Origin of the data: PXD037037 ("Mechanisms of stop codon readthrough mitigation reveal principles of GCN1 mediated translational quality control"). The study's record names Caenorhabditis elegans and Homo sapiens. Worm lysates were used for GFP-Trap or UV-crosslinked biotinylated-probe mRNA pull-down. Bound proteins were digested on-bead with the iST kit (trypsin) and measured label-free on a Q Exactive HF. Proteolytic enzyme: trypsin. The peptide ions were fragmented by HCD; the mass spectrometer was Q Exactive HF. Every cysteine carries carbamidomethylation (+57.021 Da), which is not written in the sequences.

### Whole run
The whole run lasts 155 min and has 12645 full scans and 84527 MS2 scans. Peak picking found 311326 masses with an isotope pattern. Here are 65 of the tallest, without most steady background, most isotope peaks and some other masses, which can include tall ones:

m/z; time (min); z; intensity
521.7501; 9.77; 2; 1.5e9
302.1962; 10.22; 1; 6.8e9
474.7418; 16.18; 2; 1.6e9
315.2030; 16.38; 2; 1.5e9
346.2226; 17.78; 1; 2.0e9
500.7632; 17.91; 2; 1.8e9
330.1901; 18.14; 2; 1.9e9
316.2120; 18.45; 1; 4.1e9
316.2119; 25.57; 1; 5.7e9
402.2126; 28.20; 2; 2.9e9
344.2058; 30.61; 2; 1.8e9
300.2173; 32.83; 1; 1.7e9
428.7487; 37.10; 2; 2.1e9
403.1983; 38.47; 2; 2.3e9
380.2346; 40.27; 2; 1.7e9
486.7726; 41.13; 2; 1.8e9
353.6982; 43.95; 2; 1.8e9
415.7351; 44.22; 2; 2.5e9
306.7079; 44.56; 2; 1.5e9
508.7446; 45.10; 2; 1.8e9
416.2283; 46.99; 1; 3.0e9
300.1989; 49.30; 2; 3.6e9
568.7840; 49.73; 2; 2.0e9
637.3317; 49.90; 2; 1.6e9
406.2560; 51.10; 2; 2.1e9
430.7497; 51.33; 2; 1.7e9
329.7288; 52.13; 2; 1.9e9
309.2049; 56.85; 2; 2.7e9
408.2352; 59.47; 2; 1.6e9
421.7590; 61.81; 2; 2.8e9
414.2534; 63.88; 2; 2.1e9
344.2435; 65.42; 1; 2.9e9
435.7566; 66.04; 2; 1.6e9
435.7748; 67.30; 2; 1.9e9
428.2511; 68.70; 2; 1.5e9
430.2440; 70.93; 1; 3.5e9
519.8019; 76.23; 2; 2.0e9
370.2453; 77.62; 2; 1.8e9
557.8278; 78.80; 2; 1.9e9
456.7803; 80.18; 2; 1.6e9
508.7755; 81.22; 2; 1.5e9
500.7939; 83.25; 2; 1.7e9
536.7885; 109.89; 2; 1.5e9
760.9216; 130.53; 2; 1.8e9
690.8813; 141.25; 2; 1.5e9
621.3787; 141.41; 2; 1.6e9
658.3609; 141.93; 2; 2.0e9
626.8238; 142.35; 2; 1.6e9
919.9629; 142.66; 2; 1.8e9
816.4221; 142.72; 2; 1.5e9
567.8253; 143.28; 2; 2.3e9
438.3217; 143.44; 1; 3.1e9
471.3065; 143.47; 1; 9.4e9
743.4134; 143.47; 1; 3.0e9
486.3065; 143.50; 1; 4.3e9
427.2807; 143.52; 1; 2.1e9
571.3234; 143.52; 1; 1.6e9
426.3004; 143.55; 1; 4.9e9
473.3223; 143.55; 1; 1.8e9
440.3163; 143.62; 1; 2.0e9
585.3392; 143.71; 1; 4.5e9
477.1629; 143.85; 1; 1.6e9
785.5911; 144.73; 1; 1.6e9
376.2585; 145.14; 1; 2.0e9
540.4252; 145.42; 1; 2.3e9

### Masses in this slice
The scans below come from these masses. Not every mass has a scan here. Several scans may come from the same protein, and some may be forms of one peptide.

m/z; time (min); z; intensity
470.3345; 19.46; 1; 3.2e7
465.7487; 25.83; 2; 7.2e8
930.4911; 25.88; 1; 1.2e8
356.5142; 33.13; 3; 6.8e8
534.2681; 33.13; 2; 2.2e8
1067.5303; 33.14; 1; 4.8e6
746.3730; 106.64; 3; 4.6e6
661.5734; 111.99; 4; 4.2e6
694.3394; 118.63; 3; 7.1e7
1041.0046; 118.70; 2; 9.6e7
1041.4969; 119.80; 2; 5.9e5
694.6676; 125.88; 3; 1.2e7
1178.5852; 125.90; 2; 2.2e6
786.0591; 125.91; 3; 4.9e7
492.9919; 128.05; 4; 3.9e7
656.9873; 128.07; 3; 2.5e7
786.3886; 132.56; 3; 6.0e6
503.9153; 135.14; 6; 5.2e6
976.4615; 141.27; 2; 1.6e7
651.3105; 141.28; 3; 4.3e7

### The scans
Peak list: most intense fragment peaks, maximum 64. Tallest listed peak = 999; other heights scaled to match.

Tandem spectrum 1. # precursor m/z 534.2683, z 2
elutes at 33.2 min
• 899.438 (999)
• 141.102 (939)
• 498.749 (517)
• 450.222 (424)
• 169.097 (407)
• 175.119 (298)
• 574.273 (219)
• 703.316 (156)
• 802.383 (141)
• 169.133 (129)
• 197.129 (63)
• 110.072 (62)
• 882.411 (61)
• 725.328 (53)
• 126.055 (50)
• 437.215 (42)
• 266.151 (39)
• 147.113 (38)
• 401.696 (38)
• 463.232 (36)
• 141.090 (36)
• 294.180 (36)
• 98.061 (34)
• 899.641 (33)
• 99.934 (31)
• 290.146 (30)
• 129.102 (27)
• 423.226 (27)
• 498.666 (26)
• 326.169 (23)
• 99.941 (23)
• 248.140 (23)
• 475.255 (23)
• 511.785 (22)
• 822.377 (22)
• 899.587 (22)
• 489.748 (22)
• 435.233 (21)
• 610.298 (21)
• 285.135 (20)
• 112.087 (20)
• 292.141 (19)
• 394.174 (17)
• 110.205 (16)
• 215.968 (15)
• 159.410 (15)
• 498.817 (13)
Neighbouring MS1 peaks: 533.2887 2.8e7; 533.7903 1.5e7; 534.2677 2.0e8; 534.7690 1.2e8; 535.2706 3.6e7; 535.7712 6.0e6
Likeliest peptide: APPVEHFDR (very high, 99%)
What each peak is:
110.072 → H immonium
112.087 → R-NH3 immonium
141.102 → a2
169.097 → b2
169.133 → PV-CO internal
175.119 → y1
197.129 → PV internal
248.140 → b3-H2O
266.151 → b3
285.135 → HF internal
290.146 → y2
294.180 → PPV internal
326.169 → PVE internal
401.696 → y6++
423.226 → PPVE internal
437.215 → y3
450.222 → y7++
463.232 → PVEH internal
489.748 → y8-H2O++
498.749 → y8++
574.273 → y4
610.298 → PVEHF internal
703.316 → y5
725.328 → PVEHFD internal
802.383 → y6
882.411 → y7-NH3
899.438 → y7

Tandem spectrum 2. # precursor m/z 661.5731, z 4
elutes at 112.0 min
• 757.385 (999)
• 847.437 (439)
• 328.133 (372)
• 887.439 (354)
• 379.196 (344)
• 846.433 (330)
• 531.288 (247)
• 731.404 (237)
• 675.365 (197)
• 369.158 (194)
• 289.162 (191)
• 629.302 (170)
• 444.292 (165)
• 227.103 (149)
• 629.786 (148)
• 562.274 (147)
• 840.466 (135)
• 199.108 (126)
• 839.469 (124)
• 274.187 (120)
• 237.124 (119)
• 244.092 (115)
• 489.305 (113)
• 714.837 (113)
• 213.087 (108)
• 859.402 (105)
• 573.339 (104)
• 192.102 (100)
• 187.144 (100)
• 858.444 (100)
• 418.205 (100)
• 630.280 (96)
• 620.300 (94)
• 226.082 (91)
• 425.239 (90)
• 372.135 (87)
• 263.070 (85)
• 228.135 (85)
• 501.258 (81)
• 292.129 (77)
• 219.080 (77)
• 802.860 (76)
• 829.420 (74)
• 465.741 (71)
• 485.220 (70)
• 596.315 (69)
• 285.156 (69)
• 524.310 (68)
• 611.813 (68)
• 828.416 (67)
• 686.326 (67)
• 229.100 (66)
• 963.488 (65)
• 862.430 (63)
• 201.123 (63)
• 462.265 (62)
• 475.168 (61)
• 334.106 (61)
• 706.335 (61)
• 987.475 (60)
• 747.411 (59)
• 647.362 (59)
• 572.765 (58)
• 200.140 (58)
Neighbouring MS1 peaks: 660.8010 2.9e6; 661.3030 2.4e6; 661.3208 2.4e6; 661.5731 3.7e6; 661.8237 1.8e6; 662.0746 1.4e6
Likeliest peptide: YQNRIPDPCNIGLNETPEIENR as its M+1 isotope (very high, 98%)
What each peak is:
285.156 → NIG internal
289.162 → y2
292.129 → b2
372.135 → PCN internal
379.196 → y6++
418.205 → y3
485.220 → PCNI internal
531.288 → y4
562.274 → b4
572.765 → b9++
629.786 → b10++
647.362 → a5
675.365 → b5
686.326 → b11++
714.837 → b12++
757.385 → y6
887.439 → b7
987.475 → y8

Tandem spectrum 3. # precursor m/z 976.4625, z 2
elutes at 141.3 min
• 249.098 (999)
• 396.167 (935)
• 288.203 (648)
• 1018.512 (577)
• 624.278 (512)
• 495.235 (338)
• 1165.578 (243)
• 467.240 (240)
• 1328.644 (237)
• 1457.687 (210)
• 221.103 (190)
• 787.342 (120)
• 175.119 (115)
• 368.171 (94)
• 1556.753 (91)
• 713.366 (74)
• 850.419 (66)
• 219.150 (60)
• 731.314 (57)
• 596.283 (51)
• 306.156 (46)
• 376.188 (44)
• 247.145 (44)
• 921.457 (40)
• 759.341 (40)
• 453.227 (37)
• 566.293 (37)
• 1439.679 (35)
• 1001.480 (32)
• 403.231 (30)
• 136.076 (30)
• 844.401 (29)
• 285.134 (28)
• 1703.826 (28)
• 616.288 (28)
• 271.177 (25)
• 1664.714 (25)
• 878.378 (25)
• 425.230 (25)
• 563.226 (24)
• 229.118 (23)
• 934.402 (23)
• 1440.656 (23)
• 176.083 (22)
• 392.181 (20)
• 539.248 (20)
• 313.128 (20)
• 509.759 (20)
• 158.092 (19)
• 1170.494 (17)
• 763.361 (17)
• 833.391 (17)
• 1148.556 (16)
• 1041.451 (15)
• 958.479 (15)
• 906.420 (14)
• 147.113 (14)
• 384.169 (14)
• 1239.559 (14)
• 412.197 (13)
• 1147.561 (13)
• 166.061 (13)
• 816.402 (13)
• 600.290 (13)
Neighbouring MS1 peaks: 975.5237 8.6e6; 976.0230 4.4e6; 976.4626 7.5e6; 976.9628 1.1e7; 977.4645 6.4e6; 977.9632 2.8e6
Likeliest peptide: [-17.0265]-QHFVEYFPAHFYDLR (very high, 99%)
What each peak is:
136.076 → Y immonium
158.092 → y1-NH3
175.119 → y1
219.150 → FV-CO internal
221.103 → a2
229.118 → VE internal
247.145 → FV internal
249.098 → b2
271.177 → y2-NH3
285.134 → HF internal
288.203 → y2
306.156 → PAH internal
368.171 → a3
376.188 → FVE internal
392.181 → VEY internal
396.167 → b3
403.231 → y3
453.227 → FPAH internal
467.240 → a4
495.235 → b4
509.759 → y8++
539.248 → FVEY internal
563.226 → HFYD internal
566.293 → y4
596.283 → a5
616.288 → PAHFY internal
624.278 → b5
713.366 → y5
731.314 → PAHFYD internal
759.341 → a6
787.342 → b6
833.391 → y6-NH3
850.419 → y6
906.420 → a7
921.457 → y7
934.402 → b7
1001.480 → y8-NH3
1018.512 → y8
1147.561 → y9-H2O
1148.556 → y9-NH3
1165.578 → y9
1239.559 → b10
1328.644 → y10
1439.679 → y11-H2O
1440.656 → y11-NH3
1457.687 → y11
1556.753 → y12
1664.714 → b13
1703.826 → y13

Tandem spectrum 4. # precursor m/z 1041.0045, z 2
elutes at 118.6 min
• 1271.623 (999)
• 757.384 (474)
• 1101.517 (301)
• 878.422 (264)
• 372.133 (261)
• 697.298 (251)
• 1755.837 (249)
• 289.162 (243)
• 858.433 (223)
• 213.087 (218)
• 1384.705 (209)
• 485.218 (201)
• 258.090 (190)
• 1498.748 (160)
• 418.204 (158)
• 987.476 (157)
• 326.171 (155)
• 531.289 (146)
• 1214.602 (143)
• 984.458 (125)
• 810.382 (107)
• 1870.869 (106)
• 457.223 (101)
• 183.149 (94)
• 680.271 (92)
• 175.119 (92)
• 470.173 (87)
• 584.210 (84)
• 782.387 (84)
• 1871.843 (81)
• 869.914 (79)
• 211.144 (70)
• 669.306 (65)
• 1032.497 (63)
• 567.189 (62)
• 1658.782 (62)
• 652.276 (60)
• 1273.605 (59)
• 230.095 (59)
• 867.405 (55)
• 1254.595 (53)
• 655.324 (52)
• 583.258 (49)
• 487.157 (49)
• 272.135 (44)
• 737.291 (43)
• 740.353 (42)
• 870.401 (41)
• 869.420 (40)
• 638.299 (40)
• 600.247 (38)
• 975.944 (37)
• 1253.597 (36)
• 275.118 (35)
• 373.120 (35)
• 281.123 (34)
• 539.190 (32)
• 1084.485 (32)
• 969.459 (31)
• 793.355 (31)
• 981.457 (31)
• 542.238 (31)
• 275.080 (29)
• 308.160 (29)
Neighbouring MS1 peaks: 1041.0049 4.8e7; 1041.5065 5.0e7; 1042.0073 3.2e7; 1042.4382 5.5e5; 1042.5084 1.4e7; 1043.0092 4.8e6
Likeliest peptide: IPDPCNIGLNETPEIENR (very high, 99%)
What each peak is:
175.119 → y1
183.149 → a2
211.144 → b2
213.087 → PD internal
230.095 → PC-CO internal
258.090 → PC internal
272.135 → y2-NH3
275.080 → CN internal
289.162 → y2
308.160 → b3-H2O
326.171 → b3
372.133 → PCN internal
373.120 → DPC internal
418.204 → y3
470.173 → PDPC internal
485.218 → PCNI internal
487.157 → DPCN internal
531.289 → y4
542.238 → PCNIG internal
583.258 → b5
584.210 → PDPCN internal
655.324 → PCNIGL internal
669.306 → a6
680.271 → b6-NH3
697.298 → b6
740.353 → y6-NH3
757.384 → y6
782.387 → a7
793.355 → b7-NH3
810.382 → b7
858.433 → y7
867.405 → b8
869.420 → y15-H2O++
869.914 → y15-NH3++
878.422 → y15++
969.459 → y8-H2O
975.944 → y17-NH3++
984.458 → y17++
987.476 → y8
1032.497 → precursor-NH3++
1084.485 → y9-NH3
1101.517 → y9
1214.602 → y10
1254.595 → y11-NH3
1271.623 → y11
1384.705 → y12
1498.748 → y13
1658.782 → y14
1755.837 → y15
1870.869 → y16

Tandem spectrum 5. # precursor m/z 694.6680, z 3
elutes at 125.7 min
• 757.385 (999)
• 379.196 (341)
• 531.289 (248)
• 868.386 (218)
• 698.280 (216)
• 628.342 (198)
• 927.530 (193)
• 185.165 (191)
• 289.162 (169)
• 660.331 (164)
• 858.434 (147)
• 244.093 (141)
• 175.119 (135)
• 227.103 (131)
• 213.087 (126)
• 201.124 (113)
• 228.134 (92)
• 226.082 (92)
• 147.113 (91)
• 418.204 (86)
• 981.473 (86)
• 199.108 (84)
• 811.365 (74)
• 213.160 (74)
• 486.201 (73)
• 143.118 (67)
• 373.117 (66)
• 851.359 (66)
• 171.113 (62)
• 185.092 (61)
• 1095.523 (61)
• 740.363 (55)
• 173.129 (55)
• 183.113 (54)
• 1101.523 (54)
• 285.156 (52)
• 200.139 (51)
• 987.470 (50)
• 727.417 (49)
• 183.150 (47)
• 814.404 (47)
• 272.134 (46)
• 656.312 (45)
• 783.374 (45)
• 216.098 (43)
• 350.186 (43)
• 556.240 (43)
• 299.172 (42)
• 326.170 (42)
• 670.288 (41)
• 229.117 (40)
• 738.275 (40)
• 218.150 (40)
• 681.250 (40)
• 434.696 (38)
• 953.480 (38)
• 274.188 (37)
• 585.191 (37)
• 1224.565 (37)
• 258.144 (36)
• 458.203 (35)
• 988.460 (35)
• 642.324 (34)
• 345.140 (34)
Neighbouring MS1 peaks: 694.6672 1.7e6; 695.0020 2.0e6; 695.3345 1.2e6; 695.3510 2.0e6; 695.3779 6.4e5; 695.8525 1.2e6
Compared with scan 4, this peptide measures about 0.99 Da heavier. Shared peaks include that scan's y1, y2, y3, y4, y6, y7, y8 and y9. Shifted by that mass: that scan's b6 to 698.280, b7 to 811.365, b8 to 868.386.
Likeliest peptide: IPDPCN[+0.9840]IGLNETPEIENR (high, 95%)
What each peak is:
143.118 → IG-CO internal
171.113 → IG internal
175.119 → y1
183.150 → a2
185.092 → PD-CO internal
199.108 → TP internal
200.139 → LN-CO internal
201.124 → N[+0.9840]I-CO internal
213.087 → PD internal
216.098 → NE-CO internal
226.082 → NE-H2O internal
227.103 → PE internal
228.134 → LN internal
229.117 → N[+0.9840]I internal
244.093 → NE internal
272.134 → y2-NH3
285.156 → GLN internal
289.162 → y2
326.170 → b3
345.140 → NET internal
373.117 → DPC internal
379.196 → y6++
418.204 → y3
486.201 → PCN[+0.9840]I internal
531.289 → y4
642.324 → y5-H2O
656.312 → PCN[+0.9840]IGL internal
660.331 → y5
670.288 → a6
681.250 → b6-NH3
698.280 → b6
740.363 → y6-NH3
757.385 → y6
783.374 → a7
811.365 → b7
851.359 → b8-NH3
858.434 → y7
868.386 → b8
953.480 → a9
981.473 → b9
987.470 → y8
1095.523 → b10
1101.523 → y9
1224.565 → b11

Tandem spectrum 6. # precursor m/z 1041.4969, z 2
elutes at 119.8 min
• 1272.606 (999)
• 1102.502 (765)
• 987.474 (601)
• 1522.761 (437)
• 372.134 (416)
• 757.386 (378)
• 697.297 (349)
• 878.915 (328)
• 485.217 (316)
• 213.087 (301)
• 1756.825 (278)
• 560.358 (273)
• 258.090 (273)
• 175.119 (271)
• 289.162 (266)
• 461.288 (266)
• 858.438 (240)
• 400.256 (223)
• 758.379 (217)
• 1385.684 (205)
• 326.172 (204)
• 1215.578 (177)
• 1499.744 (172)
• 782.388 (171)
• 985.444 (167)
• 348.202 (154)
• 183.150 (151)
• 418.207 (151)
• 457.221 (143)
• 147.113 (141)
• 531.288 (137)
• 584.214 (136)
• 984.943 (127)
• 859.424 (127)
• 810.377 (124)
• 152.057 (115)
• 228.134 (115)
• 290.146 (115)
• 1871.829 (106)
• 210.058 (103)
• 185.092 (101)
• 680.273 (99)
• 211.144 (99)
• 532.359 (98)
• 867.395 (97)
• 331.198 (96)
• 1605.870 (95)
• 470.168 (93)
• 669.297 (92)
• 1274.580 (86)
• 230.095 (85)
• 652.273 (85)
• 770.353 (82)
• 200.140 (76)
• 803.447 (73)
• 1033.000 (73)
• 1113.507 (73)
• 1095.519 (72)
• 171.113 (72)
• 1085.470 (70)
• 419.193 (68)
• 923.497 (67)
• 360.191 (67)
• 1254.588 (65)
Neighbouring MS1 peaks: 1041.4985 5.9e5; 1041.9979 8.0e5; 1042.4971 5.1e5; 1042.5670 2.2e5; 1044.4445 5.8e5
Same neutral mass as scan 5, in a different charge state, but 6 min earlier. A modification may sit on another residue here, which would move the fragments between the two sites. Recurring here: scan 5's b10, y1, y2, y3, y4, y6, y7 and y8.
Likeliest peptide: IPDPCNIGLN[+0.9840]ETPEIENR (very high, 99%)
What each peak is:
171.113 → IG internal
175.119 → y1
183.150 → a2
185.092 → PD-CO internal
200.140 → NI-CO internal
211.144 → b2
213.087 → PD internal
228.134 → NI internal
230.095 → PC-CO internal
258.090 → PC internal
289.162 → y2
326.172 → b3
372.134 → PCN internal
418.207 → y3
470.168 → PDPC internal
485.217 → PCNI internal
531.288 → y4
584.214 → PDPCN internal
680.273 → b6-NH3
697.297 → b6
757.386 → y6
782.388 → a7
810.377 → b7
858.438 → y7
867.395 → b8
878.915 → y15++
984.943 → y17++
985.444 → y17++ isotope
987.474 → y8
1033.000 → precursor-NH3++
1085.470 → y9-NH3
1095.519 → b10
1102.502 → y9
1215.578 → y10
1254.588 → y11-H2O
1272.606 → y11
1385.684 → y12
1499.744 → y13
1756.825 → y15
1871.829 → y16

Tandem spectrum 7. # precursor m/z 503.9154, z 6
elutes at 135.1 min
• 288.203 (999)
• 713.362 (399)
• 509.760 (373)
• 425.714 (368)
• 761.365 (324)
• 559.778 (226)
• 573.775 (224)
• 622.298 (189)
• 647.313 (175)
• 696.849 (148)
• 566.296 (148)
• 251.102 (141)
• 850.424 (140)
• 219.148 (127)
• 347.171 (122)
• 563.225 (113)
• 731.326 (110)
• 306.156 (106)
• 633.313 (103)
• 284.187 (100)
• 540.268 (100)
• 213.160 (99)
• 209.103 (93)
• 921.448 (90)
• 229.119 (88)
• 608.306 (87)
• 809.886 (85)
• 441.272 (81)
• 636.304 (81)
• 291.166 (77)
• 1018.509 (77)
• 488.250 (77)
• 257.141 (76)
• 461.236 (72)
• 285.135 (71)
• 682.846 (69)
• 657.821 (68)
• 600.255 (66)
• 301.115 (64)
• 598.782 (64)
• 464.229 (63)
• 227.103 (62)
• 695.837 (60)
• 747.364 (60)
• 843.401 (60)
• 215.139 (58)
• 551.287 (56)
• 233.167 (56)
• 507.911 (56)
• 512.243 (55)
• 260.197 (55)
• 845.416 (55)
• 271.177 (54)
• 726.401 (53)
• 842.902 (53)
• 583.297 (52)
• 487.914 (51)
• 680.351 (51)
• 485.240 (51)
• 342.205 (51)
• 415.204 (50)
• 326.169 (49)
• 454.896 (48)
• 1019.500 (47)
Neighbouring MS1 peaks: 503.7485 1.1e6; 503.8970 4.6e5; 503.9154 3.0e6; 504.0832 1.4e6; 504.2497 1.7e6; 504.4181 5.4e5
Likeliest peptide: APPVEHFDRQHFVEYFPAHFYDLR as its M+1 isotope (high, 90%)
What each peak is:
209.103 → AH internal
229.119 → VE internal
257.141 → HF-CO internal
271.177 → y2-NH3
285.135 → HF internal
288.203 → y2
306.156 → PAH internal
425.714 → y6++
461.236 → y7++
487.914 → b12+++
488.250 → b12+++ isotope
509.760 → y8++
563.225 → HFYD internal
566.296 → y4
583.297 → y9++
657.821 → b11++
713.362 → y5
747.364 → y17+++
843.401 → y13-H2O++
845.416 → b14++
850.424 → y6
921.448 → y7
1018.509 → y8

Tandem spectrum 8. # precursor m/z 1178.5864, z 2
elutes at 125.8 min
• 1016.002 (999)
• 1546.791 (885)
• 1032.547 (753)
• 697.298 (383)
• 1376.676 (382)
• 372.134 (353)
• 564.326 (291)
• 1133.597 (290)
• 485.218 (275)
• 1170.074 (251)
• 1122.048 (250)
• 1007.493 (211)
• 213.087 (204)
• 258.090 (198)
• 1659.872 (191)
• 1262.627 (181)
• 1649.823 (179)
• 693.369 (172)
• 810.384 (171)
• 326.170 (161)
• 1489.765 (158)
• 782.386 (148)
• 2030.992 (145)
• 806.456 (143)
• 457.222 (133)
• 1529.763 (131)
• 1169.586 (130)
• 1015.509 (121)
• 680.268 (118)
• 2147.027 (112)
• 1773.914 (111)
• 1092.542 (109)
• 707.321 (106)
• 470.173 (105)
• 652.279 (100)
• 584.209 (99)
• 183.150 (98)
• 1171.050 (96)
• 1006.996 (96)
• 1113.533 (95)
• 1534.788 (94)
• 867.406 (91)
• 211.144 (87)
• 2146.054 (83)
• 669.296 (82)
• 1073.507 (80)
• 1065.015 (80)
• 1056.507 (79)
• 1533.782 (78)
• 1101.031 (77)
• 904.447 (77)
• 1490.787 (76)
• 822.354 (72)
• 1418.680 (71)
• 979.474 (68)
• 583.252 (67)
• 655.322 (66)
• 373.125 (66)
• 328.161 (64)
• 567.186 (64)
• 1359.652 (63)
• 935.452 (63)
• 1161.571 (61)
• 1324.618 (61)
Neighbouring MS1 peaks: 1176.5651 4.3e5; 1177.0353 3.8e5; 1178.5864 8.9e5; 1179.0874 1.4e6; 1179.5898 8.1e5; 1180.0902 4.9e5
Relative to scan 4, this peptide measures about 275.16 Da heavier. The peaks in common include that scan's b2, b3, b5, b6, b7 and b8. Moved by the same mass: scan 4's y2 to 564.326 (y4 here), y3 to 693.369 (y5 here), y4 to 806.456 (y6 here), y6 to 1032.547 (y8 here), y7 to 1133.597 (y9 here).
Likeliest peptide: IPDPCNIGLNETPEIENRFK (very high, 99%)
What each peak is:
183.150 → a2
211.144 → b2
213.087 → PD internal
258.090 → PC internal
326.170 → b3
372.134 → PCN internal
470.173 → PDPC internal
485.218 → PCNI internal
564.326 → y4
583.252 → b5
655.322 → PCNIGL internal
680.268 → b6-NH3
693.369 → y5
697.298 → b6
782.386 → a7
806.456 → y6
810.384 → b7
867.406 → b8
1006.996 → y17-H2O++
1007.493 → y17-NH3++
1015.509 → y8-NH3
1016.002 → y17++
1032.547 → y8
1065.015 → y18-NH3++
1073.507 → y18++
1113.533 → y19-NH3++
1122.048 → y19++
1133.597 → y9
1169.586 → precursor-H2O++
1170.074 → precursor-NH3++
1262.627 → y10
1324.618 → b12
1359.652 → y11-NH3
1376.676 → y11
1489.765 → y12
1529.763 → y13-NH3
1546.791 → y13
1659.872 → y14
1773.914 → y15
2030.992 → y17
2146.054 → y18

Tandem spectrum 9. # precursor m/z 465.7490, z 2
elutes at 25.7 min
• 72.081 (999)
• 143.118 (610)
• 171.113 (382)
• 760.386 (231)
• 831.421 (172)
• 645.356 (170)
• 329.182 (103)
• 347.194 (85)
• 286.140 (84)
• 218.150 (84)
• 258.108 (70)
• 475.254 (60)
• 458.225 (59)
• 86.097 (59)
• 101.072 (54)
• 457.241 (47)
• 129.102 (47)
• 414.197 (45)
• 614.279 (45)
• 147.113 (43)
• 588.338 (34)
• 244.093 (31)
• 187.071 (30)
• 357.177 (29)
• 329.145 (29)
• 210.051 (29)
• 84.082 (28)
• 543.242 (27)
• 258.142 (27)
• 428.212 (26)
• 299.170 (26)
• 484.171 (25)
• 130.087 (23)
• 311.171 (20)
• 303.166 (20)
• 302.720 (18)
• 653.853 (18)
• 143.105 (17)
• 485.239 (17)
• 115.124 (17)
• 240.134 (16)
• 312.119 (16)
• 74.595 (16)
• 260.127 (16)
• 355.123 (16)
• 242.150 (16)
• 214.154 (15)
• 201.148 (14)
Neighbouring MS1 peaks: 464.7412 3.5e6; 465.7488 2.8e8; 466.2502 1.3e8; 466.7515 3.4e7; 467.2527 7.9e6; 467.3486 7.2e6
Likeliest peptide: VADGLQEAK (very high, 99%)
What each peak is:
72.081 → V immonium
84.082 → K-NH3 immonium
86.097 → L/I immonium
101.072 → Q immonium
129.102 → y1-H2O
130.087 → y1-NH3
143.118 → a2
147.113 → y1
171.113 → b2
187.071 → AD internal
214.154 → LQ-CO internal
218.150 → y2
242.150 → LQ internal
244.093 → ADG internal
258.108 → QE internal
258.142 → a3
286.140 → b3
299.170 → GLQ internal
329.145 → QEA internal
329.182 → y3-H2O
347.194 → y3
357.177 → ADGL internal
414.197 → DGLQ internal
428.212 → GLQE internal
457.241 → precursor-NH3++
458.225 → y4-NH3
475.254 → y4
588.338 → y5
645.356 → y6
760.386 → y7
831.421 → y8

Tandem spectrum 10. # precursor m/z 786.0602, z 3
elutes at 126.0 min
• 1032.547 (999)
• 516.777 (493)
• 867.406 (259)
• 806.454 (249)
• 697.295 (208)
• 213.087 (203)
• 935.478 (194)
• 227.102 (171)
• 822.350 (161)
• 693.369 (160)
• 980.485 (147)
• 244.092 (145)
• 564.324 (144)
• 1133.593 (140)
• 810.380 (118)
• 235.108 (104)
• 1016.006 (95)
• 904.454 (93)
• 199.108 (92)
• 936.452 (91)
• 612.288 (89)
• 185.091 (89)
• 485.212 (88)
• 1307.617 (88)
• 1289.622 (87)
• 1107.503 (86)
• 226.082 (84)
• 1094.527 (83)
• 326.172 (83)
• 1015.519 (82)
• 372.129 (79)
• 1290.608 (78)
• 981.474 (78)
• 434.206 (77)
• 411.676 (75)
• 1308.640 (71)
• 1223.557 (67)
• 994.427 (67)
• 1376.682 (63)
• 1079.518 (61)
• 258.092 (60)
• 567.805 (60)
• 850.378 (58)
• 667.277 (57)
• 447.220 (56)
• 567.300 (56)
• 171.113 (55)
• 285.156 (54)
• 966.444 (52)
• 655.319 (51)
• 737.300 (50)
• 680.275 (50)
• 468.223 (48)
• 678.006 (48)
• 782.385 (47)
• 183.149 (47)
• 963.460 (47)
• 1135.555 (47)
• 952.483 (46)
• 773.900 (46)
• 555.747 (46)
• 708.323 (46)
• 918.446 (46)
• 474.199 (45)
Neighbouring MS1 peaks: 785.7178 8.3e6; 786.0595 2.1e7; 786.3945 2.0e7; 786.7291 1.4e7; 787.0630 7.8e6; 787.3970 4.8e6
Same neutral mass as scan 8, at another charge and at about the same time. Recurring here: that scan's b8, y4, y5, y6, y8, y9, y11 and y17++.
Likeliest peptide: IPDPCNIGLNETPEIENRFK (high, 95%)
What each peak is:
171.113 → IG internal
183.149 → a2
185.091 → PD-CO internal
199.108 → TP internal
213.087 → PD internal
226.082 → NE-H2O internal
227.102 → PE internal
244.092 → NE internal
258.092 → PC internal
285.156 → NIG internal
326.172 → b3
516.777 → y8++
564.324 → y4
567.300 → y9++
567.805 → y9++ isotope
655.319 → PCNIGL internal
680.275 → b6-NH3
693.369 → y5
697.295 → b6
773.900 → y13++
782.385 → a7
806.454 → y6
810.380 → b7
850.378 → b8-NH3
867.406 → b8
963.460 → b9-NH3
980.485 → b9
1015.519 → y8-NH3
1016.006 → y17++
1032.547 → y8
1094.527 → b10
1133.593 → y9
1223.557 → b11
1376.682 → y11

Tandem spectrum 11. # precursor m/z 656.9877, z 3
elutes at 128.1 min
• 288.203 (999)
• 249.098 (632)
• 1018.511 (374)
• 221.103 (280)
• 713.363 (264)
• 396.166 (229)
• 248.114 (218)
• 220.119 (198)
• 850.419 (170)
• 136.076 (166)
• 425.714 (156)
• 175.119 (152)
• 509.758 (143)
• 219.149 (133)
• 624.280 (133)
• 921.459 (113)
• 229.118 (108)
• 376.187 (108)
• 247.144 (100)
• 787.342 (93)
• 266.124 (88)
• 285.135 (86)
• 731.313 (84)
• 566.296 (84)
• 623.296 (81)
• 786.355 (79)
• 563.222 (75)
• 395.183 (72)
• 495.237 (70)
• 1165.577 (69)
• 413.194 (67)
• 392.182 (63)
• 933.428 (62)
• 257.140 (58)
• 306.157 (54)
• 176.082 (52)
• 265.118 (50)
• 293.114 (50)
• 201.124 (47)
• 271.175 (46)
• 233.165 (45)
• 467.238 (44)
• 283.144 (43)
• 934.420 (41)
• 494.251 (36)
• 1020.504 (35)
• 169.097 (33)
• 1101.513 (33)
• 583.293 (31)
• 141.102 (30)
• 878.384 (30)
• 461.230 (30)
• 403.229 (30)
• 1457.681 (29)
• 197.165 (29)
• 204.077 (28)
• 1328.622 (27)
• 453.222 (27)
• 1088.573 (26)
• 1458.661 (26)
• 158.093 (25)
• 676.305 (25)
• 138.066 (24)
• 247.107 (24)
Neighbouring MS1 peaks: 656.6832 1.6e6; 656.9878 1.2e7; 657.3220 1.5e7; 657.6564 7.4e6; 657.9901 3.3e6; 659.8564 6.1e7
Compared with scan 3, the neutral mass is about 17.03 Da heavier. Shared peaks include that scan's y4, y5, y6, y7, y8, y8++, y9 and y11. Moved by the same mass: that scan's b2 to 266.124, b3 to 413.194.
Likeliest peptide: QHFVEYFPAHFYDLR (very high, 99%)
What each peak is:
136.076 → Y immonium
141.102 → PA-CO internal
158.093 → y1-NH3
169.097 → PA internal
175.119 → y1
201.124 → VE-CO internal
219.149 → FV-CO internal
229.118 → VE internal
247.144 → FV internal
248.114 → b2-H2O
249.098 → b2-NH3
257.140 → HF-CO internal
265.118 → EY-CO internal
266.124 → b2
271.175 → y2-NH3
285.135 → HF internal
288.203 → y2
293.114 → EY internal
306.157 → PAH internal
376.187 → FVE internal
392.182 → VEY internal
395.183 → b3-H2O
396.166 → b3-NH3
403.229 → y3
413.194 → b3
425.714 → y6++
453.222 → FPAH internal
461.230 → y7++
494.251 → b4-H2O
495.237 → b4-NH3
509.758 → y8++
563.222 → HFYD internal
566.296 → y4
583.293 → y9++
623.296 → b5-H2O
624.280 → b5-NH3
713.363 → y5
731.313 → PAHFYD internal
786.355 → b6-H2O
787.342 → b6-NH3
850.419 → y6
921.459 → y7
933.428 → b7-H2O
934.420 → b7-NH3
1018.511 → y8
1101.513 → b9-H2O
1165.577 → y9
1457.681 → y11

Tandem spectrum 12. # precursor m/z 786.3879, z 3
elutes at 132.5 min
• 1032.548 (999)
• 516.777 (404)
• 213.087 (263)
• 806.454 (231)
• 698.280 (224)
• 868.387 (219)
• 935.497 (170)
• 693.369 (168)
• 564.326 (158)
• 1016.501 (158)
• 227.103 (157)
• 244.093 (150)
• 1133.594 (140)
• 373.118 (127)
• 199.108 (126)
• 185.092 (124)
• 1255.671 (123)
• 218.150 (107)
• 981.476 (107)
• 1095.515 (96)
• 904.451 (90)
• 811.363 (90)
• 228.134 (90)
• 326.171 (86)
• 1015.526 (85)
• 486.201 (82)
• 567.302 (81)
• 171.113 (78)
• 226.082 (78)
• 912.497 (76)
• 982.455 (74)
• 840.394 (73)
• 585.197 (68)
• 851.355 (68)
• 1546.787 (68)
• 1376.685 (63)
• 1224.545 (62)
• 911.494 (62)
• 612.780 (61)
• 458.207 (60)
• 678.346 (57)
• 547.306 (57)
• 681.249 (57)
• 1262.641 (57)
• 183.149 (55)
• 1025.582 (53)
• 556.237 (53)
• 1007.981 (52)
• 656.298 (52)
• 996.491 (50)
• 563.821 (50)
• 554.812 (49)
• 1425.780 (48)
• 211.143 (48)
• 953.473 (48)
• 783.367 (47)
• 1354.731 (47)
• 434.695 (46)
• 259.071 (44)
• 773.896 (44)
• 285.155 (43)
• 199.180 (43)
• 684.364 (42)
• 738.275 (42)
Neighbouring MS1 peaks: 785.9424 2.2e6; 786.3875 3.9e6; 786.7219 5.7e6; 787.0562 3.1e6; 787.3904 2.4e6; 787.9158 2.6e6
Relative to scan 10, this peptide measures about 0.98 Da heavier. Recurring here: scan 10's y5, y6, y8, y8++, y9, y9++, y11 and y13++. Shifted by that mass: that scan's b6 to 698.280, b7 to 811.363, b8 to 868.387, b9 to 981.476, b10 to 1095.515.
Likeliest peptide: IPDPCN[+0.9840]IGLNETPEIENRFK (high, 95%)
What each peak is:
171.113 → IG internal
183.149 → a2
185.092 → PD-CO internal
199.108 → TP internal
211.143 → b2
213.087 → PD internal
226.082 → NE-H2O internal
227.103 → PE internal
228.134 → LN internal
244.093 → NE internal
285.155 → GLN internal
326.171 → b3
373.118 → DPC internal
486.201 → PCN[+0.9840]I internal
516.777 → y8++
564.326 → y4
567.302 → y9++
585.197 → PDPCN[+0.9840] internal
681.249 → b6-NH3
693.369 → y5
698.280 → b6
773.896 → y13++
783.367 → a7
806.454 → y6
811.363 → b7
840.394 → a8
851.355 → b8-NH3
868.387 → b8
935.497 → y7
953.473 → a9
981.476 → b9
1007.981 → y17-NH3++
1015.526 → y8-NH3
1016.501 → y17++
1032.548 → y8
1095.515 → b10
1133.594 → y9
1262.641 → y10
1376.685 → y11
1546.787 → y13

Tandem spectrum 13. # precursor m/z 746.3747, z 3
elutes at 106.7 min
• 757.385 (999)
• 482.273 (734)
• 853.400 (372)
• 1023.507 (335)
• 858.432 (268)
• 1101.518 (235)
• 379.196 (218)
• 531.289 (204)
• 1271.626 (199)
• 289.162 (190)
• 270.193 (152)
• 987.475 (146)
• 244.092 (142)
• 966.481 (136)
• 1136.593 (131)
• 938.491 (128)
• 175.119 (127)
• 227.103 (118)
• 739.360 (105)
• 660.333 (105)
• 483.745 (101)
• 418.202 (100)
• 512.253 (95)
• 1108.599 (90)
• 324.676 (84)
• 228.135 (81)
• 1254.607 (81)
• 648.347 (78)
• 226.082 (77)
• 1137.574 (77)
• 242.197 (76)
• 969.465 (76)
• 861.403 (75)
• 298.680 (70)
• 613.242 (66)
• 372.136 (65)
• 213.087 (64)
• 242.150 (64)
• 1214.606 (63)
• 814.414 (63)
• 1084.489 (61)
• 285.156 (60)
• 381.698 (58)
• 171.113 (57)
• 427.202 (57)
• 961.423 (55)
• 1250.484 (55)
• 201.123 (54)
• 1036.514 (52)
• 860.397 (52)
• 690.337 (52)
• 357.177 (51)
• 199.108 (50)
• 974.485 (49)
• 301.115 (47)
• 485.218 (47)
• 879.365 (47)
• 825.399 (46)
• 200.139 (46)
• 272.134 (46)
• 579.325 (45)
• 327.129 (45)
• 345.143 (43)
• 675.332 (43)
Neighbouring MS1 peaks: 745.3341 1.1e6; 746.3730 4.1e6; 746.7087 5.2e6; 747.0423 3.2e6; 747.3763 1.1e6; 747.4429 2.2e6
Relative to scan 4, the neutral mass is about 156.11 Da heavier. The peaks in common include scan 4's y3, y4, y6, y7, y8, y9, y10 and y11. Shifted by that mass: scan 4's b3 to 482.273 (b4 here), b5 to 739.360 (b6 here), b6 to 853.400 (b7 here), b7 to 966.481 (b8 here), b8 to 1023.507 (b9 here).
Likeliest peptide: RIPDPCNIGLNETPEIENR (very high, 99%)
What each peak is:
171.113 → IG internal
175.119 → y1
199.108 → TP internal
200.139 → NI-CO internal
213.087 → PD internal
226.082 → NE-H2O internal
227.103 → PE internal
228.135 → NI internal
242.197 → a2
244.092 → NE internal
270.193 → b2
272.134 → y2-NH3
285.156 → NIG internal
289.162 → y2
327.129 → NET-H2O internal
345.143 → NET internal
357.177 → LNE internal
372.136 → PCN internal
379.196 → y6++
418.202 → y3
427.202 → b7++
482.273 → b4
483.745 → b8++
485.218 → PCNI internal
512.253 → b9++
531.289 → y4
579.325 → b5
660.333 → y5
690.337 → b12++
739.360 → b6
757.385 → y6
825.399 → a7
853.400 → b7
858.432 → y7
938.491 → a8
966.481 → b8
969.465 → y8-H2O
987.475 → y8
1023.507 → b9
1084.489 → y9-NH3
1101.518 → y9
1108.599 → a10
1136.593 → b10
1214.606 → y10
1254.607 → y11-NH3
1271.626 → y11

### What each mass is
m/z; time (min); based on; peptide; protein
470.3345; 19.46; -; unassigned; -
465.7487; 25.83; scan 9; VADGLQEAK; atp-5
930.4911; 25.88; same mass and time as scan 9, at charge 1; VADGLQEAK; atp-5
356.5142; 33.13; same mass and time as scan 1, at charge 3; APPVEHFDR; atp-5
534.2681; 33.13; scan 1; APPVEHFDR; atp-5
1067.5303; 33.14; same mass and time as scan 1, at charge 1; APPVEHFDR; atp-5
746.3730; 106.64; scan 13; RIPDPCNIGLNETPEIENR; atp-5
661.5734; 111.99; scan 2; YQNRIPDPCNIGLNETPEIENR as its M+1 isotope; atp-5
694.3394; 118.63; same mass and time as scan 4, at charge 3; IPDPCNIGLNETPEIENR; atp-5
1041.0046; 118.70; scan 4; IPDPCNIGLNETPEIENR; atp-5
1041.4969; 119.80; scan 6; IPDPCNIGLN[+0.9840]ETPEIENR; atp-5
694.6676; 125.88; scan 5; IPDPCN[+0.9840]IGLNETPEIENR; atp-5
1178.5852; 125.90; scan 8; IPDPCNIGLNETPEIENRFK; atp-5
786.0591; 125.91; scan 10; IPDPCNIGLNETPEIENRFK; atp-5
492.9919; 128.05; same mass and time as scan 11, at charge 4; QHFVEYFPAHFYDLR; atp-5
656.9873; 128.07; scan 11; QHFVEYFPAHFYDLR; atp-5
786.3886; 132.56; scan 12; IPDPCN[+0.9840]IGLNETPEIENRFK; atp-5
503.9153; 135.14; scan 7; APPVEHFDRQHFVEYFPAHFYDLR as its M+1 isotope; atp-5
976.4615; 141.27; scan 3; [-17.0265]-QHFVEYFPAHFYDLR; atp-5
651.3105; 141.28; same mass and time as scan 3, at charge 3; [-17.0265]-QHFVEYFPAHFYDLR; atp-5

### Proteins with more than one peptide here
- Scans 1, 2, 3, 4, 5, 6, 7, 8, 9, 10, 11, 12 and 13: 8 peptides of ATP synthase subunit d, mitochondrial (atp-5, Q17763). These scans cover residues 113-121 and 130-177 of its 191 residues.